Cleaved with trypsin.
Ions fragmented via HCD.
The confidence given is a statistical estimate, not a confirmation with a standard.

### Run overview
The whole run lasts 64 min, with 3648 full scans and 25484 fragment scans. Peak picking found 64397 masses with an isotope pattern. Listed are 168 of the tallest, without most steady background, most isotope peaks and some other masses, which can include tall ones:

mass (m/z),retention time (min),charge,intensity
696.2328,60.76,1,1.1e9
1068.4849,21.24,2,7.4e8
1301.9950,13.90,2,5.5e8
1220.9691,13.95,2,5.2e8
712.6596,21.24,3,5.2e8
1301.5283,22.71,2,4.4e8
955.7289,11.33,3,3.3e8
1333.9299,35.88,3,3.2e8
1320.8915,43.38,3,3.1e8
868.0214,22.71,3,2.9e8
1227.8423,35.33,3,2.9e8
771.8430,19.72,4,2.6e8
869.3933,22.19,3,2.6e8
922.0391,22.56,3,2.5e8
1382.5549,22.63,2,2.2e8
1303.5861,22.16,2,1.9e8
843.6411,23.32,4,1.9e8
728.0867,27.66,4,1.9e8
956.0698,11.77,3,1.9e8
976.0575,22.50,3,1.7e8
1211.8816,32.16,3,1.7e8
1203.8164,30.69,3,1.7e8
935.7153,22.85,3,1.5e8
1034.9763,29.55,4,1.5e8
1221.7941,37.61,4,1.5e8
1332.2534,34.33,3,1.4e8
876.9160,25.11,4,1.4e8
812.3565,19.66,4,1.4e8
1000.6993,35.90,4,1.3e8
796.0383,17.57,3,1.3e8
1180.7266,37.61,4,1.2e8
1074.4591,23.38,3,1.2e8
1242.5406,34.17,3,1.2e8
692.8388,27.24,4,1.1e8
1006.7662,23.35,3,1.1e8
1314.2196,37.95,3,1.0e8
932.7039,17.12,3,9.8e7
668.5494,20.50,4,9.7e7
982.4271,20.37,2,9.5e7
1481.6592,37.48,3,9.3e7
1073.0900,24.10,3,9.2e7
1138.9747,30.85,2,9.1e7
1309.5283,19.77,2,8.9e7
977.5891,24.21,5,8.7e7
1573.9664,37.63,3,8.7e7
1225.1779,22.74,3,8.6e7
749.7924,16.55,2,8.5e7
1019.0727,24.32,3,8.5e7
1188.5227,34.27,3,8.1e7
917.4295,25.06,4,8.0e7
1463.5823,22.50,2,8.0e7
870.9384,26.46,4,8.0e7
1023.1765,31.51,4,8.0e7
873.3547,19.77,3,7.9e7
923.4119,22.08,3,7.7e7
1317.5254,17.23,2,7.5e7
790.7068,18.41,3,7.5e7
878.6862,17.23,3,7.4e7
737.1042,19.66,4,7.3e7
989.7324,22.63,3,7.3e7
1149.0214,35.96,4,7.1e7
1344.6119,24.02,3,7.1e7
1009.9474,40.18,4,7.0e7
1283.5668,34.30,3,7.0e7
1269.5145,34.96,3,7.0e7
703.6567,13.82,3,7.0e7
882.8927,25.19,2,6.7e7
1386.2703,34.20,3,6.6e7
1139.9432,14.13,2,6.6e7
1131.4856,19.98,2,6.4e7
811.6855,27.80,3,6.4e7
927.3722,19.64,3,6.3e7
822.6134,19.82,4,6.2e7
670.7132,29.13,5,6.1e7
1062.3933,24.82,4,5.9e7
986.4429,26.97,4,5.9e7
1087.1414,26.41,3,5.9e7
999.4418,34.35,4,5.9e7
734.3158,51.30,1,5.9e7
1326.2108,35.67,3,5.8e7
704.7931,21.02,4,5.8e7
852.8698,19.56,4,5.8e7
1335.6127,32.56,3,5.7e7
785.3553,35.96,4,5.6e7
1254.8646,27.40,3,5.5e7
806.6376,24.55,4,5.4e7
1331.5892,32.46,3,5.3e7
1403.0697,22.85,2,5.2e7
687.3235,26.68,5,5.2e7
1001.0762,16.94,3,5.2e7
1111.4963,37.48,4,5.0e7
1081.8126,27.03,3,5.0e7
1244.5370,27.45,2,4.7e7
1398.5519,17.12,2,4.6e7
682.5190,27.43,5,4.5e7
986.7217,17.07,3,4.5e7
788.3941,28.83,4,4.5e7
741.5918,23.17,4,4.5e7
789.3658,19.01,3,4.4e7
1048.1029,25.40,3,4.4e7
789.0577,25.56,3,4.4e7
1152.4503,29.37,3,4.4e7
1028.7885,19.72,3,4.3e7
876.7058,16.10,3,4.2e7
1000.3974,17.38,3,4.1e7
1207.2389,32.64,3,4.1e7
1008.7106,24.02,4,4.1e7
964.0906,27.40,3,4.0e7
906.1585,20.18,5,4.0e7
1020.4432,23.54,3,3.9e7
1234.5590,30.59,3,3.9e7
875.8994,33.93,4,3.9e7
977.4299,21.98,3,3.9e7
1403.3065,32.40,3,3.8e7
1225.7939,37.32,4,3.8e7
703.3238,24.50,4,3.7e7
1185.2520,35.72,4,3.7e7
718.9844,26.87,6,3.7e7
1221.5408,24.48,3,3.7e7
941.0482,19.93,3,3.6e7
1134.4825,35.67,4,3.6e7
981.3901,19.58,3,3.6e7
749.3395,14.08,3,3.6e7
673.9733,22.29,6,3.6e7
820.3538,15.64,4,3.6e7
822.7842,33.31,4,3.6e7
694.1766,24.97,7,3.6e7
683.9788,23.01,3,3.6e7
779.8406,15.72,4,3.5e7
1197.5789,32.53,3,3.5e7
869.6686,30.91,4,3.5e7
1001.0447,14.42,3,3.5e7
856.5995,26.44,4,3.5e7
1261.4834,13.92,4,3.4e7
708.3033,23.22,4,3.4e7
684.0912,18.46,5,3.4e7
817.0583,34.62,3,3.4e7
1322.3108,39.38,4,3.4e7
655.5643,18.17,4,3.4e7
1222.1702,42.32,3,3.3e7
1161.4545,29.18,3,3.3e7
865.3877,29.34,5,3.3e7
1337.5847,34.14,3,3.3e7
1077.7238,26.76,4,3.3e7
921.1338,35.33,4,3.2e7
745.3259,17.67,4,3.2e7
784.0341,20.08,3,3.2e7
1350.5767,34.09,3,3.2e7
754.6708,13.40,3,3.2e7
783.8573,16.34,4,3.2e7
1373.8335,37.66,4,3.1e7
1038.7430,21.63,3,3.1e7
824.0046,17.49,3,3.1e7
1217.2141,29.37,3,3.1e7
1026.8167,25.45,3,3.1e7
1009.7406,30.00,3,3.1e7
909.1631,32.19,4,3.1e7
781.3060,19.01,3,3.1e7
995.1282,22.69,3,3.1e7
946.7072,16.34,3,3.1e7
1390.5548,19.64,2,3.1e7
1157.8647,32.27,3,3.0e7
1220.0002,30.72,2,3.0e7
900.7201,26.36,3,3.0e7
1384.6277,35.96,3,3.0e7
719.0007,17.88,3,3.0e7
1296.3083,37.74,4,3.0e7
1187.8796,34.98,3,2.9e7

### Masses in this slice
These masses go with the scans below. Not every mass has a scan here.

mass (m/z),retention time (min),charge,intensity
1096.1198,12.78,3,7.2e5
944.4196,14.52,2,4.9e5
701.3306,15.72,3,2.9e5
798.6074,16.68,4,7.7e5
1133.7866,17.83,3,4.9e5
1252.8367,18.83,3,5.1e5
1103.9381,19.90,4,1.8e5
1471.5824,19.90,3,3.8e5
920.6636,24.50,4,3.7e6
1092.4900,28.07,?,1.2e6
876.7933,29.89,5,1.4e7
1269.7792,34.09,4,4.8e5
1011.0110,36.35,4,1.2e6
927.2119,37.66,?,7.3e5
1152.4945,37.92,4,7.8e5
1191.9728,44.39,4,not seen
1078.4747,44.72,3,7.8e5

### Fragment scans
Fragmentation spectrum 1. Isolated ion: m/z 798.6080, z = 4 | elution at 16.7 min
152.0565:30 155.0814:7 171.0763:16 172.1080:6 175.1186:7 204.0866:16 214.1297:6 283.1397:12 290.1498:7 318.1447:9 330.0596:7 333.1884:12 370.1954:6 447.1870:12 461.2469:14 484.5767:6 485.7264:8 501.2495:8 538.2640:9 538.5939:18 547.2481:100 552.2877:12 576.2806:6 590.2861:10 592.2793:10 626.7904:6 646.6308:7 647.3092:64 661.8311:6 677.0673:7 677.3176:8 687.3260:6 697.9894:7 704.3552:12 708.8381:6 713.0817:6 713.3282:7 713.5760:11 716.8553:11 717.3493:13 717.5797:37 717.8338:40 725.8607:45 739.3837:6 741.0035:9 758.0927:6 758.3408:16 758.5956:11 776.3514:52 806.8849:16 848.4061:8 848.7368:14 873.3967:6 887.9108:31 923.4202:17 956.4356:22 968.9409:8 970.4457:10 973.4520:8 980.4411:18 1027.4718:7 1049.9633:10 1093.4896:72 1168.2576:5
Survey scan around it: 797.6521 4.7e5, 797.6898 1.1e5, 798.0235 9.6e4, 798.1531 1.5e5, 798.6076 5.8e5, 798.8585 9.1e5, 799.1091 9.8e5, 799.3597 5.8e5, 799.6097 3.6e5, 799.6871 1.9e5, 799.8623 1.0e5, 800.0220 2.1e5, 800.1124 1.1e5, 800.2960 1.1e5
Assignments: {"175.1186": "y1", "290.1498": "y2", "647.3092": "y5", "1093.4896": "y9", "547.2481": "y9++", "318.1447": "b3", "447.1870": "b4", "1049.9633": "b19++", "1027.4718": "y18-H2O++"}
Sequence: IM[Oxidation]GESGKC[Carbamidomethyl]QLSPTVNMPHDDTVMIEDDR
Confidence in the match: weak
Alternative assignments: IMGESGKC[Carbamidomethyl]QLSPTVNM[Oxidation]PHDDTVMIEDDR - very weak

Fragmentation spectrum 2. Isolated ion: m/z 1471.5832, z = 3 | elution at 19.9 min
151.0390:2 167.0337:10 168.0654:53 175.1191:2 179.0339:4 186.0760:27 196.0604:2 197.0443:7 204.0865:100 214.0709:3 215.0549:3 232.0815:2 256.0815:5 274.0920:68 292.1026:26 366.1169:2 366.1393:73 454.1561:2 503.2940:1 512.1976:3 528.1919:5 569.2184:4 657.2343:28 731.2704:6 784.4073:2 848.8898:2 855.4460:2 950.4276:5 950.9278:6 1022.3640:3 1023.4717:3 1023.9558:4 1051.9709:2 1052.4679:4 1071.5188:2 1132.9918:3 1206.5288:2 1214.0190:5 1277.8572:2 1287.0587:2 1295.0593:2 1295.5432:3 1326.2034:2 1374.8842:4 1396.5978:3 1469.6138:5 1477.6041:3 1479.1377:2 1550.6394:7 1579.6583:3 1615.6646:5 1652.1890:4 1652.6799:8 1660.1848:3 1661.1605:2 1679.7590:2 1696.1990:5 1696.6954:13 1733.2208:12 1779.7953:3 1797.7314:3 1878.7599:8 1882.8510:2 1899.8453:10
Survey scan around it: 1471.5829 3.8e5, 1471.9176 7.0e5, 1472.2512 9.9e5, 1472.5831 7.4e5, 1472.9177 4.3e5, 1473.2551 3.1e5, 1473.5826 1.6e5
Assignments: {"175.1191": "y1", "855.4460": "y8", "1071.5188": "y10", "168.0654": "oxonium HexNAc-2H2O", "186.0760": "oxonium HexNAc-H2O", "204.0865": "oxonium HexNAc", "274.0920": "oxonium NeuAc-H2O", "292.1026": "oxonium NeuAc", "366.1393": "oxonium HexHexNAc", "512.1976": "oxonium HexHexNAcFuc", "528.1919": "oxonium Hex2HexNAc", "657.2343": "oxonium HexHexNAcNeuAc", "848.8898": "Y0++", "950.4276": "Y1++", "1023.4717": "Y1+Fuc++", "1051.9709": "Y2++", "1132.9918": "Y3++", "1214.0190": "Y4++", "1295.0593": "Y5++", "1899.8453": "Y1", "950.9278": "Y1++ iso1", "1052.4679": "Y2++ iso1"}
Sequence: GYYN[Glycan:HexNAc5Hex6Fuc1NeuAc2]QSEGGSHTIQR
Confidence in the match: strong

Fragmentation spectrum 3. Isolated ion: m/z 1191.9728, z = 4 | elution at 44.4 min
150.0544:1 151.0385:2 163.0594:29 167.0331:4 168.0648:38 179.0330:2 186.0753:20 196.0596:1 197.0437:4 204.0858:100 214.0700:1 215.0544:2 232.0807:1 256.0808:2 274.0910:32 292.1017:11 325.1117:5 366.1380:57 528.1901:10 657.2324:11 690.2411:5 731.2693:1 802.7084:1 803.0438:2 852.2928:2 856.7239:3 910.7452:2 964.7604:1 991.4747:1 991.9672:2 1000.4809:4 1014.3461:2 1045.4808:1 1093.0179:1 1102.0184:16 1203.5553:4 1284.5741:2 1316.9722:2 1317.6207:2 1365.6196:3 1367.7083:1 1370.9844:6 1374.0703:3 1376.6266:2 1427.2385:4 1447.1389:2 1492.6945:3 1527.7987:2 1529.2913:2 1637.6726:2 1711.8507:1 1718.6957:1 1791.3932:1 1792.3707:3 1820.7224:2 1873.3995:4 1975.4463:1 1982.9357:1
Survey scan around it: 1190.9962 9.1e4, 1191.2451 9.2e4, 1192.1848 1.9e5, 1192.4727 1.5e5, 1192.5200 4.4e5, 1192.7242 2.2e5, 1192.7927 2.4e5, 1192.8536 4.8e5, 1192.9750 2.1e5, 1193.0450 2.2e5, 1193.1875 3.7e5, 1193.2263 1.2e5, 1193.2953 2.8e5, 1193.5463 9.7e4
Assignments: none made
Sequence: unknown

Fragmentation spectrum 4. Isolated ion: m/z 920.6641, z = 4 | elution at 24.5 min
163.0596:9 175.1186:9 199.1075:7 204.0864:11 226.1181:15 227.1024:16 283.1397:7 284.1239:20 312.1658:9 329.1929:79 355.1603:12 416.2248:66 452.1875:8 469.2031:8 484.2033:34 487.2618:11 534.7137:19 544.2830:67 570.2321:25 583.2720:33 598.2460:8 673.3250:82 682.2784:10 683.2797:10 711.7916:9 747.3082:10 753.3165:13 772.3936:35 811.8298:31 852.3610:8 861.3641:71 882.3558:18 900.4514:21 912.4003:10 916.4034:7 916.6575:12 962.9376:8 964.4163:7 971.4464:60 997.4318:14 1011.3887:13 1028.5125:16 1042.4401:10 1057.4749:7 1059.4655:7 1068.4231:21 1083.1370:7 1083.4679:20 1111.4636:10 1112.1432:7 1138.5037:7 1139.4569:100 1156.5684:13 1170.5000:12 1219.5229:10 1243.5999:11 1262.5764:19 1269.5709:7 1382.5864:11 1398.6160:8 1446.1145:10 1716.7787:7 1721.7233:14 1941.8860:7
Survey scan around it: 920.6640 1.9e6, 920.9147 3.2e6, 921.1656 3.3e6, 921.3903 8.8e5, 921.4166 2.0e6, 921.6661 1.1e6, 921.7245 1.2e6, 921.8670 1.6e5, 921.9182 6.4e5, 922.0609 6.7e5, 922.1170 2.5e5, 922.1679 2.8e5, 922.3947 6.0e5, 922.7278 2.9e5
Assignments: none made
Sequence: unidentified

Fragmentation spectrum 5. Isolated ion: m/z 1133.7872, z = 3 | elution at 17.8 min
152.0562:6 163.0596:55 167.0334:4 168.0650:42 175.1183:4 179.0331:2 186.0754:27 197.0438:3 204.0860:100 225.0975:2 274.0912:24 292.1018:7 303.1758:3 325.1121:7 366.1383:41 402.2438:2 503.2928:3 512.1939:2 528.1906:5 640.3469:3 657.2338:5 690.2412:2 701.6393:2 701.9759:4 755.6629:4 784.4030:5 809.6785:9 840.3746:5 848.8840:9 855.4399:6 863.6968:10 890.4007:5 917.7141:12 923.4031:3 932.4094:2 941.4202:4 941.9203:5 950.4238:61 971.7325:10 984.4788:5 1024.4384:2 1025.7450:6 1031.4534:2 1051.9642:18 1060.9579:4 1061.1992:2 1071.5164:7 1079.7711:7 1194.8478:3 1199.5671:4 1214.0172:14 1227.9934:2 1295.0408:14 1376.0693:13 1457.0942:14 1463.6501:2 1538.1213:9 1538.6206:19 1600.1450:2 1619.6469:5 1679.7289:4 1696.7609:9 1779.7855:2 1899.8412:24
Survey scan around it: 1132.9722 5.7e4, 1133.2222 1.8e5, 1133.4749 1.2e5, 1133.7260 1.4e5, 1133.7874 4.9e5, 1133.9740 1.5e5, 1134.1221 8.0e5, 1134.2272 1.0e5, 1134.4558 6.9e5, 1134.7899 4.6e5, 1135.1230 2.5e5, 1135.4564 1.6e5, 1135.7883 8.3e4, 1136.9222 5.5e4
Assignments: {"175.1183": "y1", "303.1758": "y2", "855.4399": "y8", "984.4788": "y9", "1071.5164": "y10", "1199.5671": "y11", "168.0650": "oxonium HexNAc-2H2O", "186.0754": "oxonium HexNAc-H2O", "204.0860": "oxonium HexNAc", "366.1383": "oxonium HexHexNAc", "528.1906": "oxonium Hex2HexNAc", "701.6393": "Y2+++", "755.6629": "Y3+++", "809.6785": "Y4+++", "848.8840": "Y0++", "863.6968": "Y5+++", "950.4238": "Y1++", "1051.9642": "Y2++", "1214.0172": "Y4++", "1295.0408": "Y5++", "1696.7609": "Y0", "1899.8412": "Y1", "225.0975": "SH internal", "701.9759": "Y2+++ iso1"}
Sequence: GYYNQSEGGSHTIQR, glycosylated (about 1703 Da of glycan, composition uncertain)
Confidence in the match: strong

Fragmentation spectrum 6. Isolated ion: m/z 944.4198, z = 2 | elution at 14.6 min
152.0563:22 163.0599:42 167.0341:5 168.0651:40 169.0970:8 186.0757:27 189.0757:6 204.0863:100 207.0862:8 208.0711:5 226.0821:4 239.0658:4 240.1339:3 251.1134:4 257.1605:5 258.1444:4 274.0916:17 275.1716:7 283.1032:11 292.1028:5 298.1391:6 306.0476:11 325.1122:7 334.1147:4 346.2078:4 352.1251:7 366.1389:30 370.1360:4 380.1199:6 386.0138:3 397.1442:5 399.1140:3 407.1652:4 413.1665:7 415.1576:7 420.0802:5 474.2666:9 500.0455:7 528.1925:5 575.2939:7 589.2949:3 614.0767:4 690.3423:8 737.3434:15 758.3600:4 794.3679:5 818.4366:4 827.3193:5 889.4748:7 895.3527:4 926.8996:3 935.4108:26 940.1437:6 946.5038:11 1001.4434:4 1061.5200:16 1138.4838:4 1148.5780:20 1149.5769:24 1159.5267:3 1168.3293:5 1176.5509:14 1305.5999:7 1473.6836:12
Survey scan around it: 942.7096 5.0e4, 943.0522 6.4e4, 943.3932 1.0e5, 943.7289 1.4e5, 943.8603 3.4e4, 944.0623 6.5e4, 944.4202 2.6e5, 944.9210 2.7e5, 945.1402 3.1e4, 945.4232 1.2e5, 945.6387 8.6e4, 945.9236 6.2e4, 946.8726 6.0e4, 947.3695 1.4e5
Assignments: {"275.1716": "y2", "346.2078": "y3", "474.2666": "y4", "589.2949": "y5", "690.3423": "y6", "818.4366": "y7", "889.4748": "y8", "1061.5200": "y10", "1176.5509": "y11", "1305.5999": "y12", "1473.6836": "y14", "737.3434": "y14++", "794.3679": "y15++", "415.1576": "b4", "827.3193": "b8", "257.1605": "y2-H2O", "258.1444": "y2-NH3", "1159.5267": "y11-NH3", "283.1032": "b3-H2O", "397.1442": "b4-H2O", "935.4108": "precursor-H2O++", "298.1391": "PAE internal", "413.1665": "PAED internal"}
Sequence: DANNPAEDGDAKTDQAQK
Confidence in the match: very strong

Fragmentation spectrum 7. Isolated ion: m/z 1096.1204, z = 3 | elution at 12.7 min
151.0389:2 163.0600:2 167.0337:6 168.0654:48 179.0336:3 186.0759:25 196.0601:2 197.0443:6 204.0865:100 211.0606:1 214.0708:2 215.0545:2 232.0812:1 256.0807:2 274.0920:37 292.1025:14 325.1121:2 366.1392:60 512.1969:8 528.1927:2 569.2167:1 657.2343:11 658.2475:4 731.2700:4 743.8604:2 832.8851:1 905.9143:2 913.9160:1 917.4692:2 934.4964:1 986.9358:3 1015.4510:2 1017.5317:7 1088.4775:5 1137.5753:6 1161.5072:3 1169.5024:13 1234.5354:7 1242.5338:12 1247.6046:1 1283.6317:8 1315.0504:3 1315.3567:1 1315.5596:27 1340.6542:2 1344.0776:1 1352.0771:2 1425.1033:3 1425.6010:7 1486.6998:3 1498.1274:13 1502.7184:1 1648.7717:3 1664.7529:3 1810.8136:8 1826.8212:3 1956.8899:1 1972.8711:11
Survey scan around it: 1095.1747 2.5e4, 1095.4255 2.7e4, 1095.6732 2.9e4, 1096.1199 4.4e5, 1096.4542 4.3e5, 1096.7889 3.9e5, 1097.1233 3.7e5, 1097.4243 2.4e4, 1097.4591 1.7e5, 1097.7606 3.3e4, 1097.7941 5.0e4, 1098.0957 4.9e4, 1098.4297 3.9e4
Assignments: {"1283.6317": "y10", "1340.6542": "y11", "731.2700": "b7", "168.0654": "oxonium HexNAc-2H2O", "186.0759": "oxonium HexNAc-H2O", "204.0865": "oxonium HexNAc", "274.0920": "oxonium NeuAc-H2O", "292.1025": "oxonium NeuAc", "366.1392": "oxonium HexHexNAc", "528.1927": "oxonium Hex2HexNAc", "657.2343": "oxonium HexHexNAcNeuAc", "1234.5354": "Y3++", "1315.5596": "Y4++"}
Sequence: QSC[Carbamidomethyl]PSGNFTVLWSTC[Carbamidomethyl]R with an N-glycan of about 1386 Da, composition not settled
Confidence in the match: strong

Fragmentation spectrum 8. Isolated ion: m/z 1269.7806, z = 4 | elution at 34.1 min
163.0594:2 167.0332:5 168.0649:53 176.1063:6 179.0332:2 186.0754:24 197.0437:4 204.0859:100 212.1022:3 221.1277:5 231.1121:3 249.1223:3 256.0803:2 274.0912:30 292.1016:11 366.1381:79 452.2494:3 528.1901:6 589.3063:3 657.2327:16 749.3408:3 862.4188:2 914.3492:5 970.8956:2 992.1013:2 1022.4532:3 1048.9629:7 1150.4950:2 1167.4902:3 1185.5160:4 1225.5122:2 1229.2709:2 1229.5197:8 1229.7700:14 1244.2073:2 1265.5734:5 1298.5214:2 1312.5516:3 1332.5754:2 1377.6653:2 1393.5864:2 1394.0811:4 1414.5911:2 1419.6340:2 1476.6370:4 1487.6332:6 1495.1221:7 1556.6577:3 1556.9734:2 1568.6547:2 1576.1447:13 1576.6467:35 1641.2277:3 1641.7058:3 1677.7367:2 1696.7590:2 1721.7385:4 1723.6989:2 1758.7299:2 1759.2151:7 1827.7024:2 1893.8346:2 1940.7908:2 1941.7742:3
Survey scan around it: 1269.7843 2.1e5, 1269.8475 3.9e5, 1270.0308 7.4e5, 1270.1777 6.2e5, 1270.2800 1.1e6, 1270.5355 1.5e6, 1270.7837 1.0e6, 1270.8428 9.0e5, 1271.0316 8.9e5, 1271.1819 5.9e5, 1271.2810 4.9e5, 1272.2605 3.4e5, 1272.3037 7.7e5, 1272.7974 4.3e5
Assignments: none made
Sequence: no peptide assigned

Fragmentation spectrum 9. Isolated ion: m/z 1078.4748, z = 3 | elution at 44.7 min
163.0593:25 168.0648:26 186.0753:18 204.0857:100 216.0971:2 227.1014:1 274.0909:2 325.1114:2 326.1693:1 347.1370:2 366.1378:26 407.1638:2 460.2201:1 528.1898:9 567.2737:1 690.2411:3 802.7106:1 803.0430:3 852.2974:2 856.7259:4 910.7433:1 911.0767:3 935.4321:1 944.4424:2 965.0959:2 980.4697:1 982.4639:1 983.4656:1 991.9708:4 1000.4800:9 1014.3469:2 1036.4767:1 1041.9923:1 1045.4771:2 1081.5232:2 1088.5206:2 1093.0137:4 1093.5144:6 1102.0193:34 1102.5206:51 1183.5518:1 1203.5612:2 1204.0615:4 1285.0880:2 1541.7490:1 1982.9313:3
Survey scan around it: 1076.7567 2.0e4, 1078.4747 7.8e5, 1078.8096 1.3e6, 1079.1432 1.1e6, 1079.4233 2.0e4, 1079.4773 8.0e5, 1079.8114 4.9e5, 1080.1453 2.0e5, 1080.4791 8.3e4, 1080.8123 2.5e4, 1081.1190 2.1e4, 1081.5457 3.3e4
Assignments: none made
Sequence: not identified

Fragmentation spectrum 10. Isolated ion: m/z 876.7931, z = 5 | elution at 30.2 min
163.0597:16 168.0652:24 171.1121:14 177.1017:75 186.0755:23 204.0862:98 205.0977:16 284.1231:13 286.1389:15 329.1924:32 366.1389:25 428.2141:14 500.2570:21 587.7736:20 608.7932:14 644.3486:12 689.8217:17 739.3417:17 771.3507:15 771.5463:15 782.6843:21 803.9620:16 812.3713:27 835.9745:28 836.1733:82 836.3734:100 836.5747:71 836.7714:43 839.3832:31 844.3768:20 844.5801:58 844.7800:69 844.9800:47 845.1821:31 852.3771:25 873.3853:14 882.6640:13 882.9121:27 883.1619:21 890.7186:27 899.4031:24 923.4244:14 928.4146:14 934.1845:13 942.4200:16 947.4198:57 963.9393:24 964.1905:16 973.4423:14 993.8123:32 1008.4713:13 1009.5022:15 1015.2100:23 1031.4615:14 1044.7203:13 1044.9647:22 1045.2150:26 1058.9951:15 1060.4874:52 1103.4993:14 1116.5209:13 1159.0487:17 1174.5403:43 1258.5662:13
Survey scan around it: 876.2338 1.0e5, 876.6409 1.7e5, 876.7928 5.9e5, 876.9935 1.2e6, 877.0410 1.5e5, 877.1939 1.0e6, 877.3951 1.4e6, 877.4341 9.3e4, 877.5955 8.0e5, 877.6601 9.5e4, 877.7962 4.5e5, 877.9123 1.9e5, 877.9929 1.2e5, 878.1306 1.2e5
Assignments: none made
Sequence: none found

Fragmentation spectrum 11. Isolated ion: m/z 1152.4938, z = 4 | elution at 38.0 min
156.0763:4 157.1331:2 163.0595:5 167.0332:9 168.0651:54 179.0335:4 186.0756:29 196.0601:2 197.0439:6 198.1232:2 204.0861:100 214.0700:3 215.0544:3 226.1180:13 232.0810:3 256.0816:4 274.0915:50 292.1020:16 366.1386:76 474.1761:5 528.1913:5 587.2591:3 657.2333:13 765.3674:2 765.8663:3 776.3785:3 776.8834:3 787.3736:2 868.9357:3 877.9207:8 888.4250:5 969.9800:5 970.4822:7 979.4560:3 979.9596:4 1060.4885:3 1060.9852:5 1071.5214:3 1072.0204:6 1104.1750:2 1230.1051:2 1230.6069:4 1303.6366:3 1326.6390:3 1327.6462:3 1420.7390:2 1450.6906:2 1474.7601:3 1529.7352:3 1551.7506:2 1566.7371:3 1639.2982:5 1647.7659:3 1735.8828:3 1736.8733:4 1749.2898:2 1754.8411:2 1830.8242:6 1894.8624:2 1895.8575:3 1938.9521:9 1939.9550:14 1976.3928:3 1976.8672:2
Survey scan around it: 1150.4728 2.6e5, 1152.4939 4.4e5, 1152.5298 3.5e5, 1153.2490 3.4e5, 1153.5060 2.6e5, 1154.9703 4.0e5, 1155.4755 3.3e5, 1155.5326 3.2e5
Assignments: none made
Sequence: unknown

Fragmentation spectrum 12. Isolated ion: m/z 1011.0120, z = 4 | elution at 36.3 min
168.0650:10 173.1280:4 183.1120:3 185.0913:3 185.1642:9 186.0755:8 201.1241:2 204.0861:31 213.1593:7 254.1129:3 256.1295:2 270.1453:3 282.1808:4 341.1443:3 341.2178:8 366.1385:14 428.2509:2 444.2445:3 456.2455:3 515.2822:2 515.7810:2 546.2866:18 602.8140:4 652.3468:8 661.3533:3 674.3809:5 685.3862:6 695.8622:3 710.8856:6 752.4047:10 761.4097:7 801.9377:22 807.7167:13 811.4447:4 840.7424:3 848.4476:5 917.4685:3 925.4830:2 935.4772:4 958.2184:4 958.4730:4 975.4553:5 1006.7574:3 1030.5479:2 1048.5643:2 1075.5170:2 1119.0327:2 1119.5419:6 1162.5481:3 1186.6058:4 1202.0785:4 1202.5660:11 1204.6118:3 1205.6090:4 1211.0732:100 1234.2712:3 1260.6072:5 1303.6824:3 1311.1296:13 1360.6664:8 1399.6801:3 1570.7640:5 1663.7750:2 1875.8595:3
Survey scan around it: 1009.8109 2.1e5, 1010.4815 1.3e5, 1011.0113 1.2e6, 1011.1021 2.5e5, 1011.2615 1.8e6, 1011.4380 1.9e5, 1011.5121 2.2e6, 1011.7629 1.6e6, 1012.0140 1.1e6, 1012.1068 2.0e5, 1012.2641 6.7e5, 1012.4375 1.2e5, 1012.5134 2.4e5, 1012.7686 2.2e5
Assignments: none made
Sequence: unassigned

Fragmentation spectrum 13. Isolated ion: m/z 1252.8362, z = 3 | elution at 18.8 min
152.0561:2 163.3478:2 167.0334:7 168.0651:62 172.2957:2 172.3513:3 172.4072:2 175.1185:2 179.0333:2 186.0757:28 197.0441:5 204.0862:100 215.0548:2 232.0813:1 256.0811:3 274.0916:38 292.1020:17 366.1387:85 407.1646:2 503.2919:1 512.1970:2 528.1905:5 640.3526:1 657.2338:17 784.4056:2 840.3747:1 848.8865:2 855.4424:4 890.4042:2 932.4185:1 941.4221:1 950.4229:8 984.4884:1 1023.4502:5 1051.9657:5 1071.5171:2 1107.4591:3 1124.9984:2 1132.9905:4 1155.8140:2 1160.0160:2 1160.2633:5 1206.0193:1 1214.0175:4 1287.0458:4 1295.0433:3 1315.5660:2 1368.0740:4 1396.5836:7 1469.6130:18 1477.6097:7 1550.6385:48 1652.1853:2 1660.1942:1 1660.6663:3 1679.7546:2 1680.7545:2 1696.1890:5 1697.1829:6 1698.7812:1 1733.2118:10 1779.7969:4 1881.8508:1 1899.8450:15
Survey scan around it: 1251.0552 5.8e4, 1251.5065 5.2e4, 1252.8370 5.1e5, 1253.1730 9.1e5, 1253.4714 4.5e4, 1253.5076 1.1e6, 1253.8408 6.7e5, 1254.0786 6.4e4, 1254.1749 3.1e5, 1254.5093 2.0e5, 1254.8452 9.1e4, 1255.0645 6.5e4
Assignments: {"175.1185": "y1", "855.4424": "y8", "984.4884": "y9", "1071.5171": "y10", "168.0651": "oxonium HexNAc-2H2O", "186.0757": "oxonium HexNAc-H2O", "204.0862": "oxonium HexNAc", "274.0916": "oxonium NeuAc-H2O", "292.1020": "oxonium NeuAc", "366.1387": "oxonium HexHexNAc", "512.1970": "oxonium HexHexNAcFuc", "528.1905": "oxonium Hex2HexNAc", "657.2338": "oxonium HexHexNAcNeuAc", "848.8865": "Y0++", "950.4229": "Y1++", "1023.4502": "Y1+Fuc++", "1051.9657": "Y2++", "1124.9984": "Y2+Fuc++", "1132.9905": "Y3++", "1214.0175": "Y4++", "1295.0433": "Y5++", "1899.8450": "Y1"}
Sequence: GYYN[Glycan:HexNAc4Hex5Fuc1NeuAc1]QSEGGSHTIQR
Confidence in the match: strong

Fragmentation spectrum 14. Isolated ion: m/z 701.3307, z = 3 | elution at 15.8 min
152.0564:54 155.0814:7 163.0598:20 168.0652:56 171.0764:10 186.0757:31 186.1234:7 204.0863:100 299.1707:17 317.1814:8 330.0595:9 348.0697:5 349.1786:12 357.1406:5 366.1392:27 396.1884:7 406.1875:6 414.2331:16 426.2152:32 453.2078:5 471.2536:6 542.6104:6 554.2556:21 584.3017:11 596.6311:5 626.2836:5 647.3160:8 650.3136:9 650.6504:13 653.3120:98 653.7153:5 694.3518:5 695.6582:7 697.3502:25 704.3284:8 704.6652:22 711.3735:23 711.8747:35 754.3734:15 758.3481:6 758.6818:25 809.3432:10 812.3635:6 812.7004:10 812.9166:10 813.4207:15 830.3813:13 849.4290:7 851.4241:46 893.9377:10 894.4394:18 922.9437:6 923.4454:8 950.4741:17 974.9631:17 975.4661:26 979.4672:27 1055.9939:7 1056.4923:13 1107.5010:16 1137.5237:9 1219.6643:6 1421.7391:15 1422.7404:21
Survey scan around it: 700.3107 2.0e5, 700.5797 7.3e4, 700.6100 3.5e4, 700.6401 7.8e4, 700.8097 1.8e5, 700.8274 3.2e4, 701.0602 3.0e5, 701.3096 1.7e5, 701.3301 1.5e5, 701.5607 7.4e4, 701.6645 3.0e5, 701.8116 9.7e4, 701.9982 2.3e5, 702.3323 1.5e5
Assignments: {"317.1814": "y3", "414.2331": "y4", "471.2536": "y5", "584.3017": "y6", "697.3502": "y7", "349.1786": "y7++", "754.3734": "y8", "851.4241": "y9", "426.2152": "y9++", "830.3813": "y18++", "894.4394": "y19++", "922.9437": "y20++", "979.4672": "y21++", "653.3120": "y21+++", "626.2836": "b14++", "186.1234": "y2-H2O", "299.1707": "y3-H2O", "695.6582": "precursor-NH3+++", "357.1406": "PSGD internal", "396.1884": "P[Oxidation]GPQ internal", "453.2078": "P[Oxidation]GPQG internal", "923.4454": "y20++ iso1"}
Sequence: GSP[Oxidation]GKP[Oxidation]GPQGPSGDPGP[Oxidation]P[Oxidation]GPP[Oxidation]GK
Confidence in the match: weak
Alternative assignments: GSP[Oxidation]GKPGPQGP[Oxidation]SGDPGP[Oxidation]P[Oxidation]GPP[Oxidation]GK - very weak

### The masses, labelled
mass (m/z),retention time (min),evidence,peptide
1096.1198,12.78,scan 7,QSC[Carbamidomethyl]PSGNFTVLWSTC[Carbamidomethyl]R carrying about 1386 Da of N-glycan of unsettled composition
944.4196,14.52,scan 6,DANNPAEDGDAKTDQAQK
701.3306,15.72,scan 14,GSP[Oxidation]GKP[Oxidation]GPQGPSGDPGP[Oxidation]P[Oxidation]GPP[Oxidation]GK (only a guess)
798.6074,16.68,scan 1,IM[Oxidation]GESGKC[Carbamidomethyl]QLSPTVNMPHDDTVMIEDDR (only a guess)
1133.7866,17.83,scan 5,"GYYNQSEGGSHTIQR with an N-glycan of about 1703 Da, composition not settled"
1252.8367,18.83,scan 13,GYYN[Glycan:HexNAc4Hex5Fuc1NeuAc1]QSEGGSHTIQR
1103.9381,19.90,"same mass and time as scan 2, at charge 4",GYYN[Glycan:HexNAc5Hex6Fuc1NeuAc2]QSEGGSHTIQR
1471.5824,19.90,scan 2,GYYN[Glycan:HexNAc5Hex6Fuc1NeuAc2]QSEGGSHTIQR
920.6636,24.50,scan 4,not assigned
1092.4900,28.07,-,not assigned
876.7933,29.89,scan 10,not assigned
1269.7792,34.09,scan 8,not assigned
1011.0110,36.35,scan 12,not assigned
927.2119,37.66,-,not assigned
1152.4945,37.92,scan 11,not assigned
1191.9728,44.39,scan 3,not assigned
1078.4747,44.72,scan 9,not assigned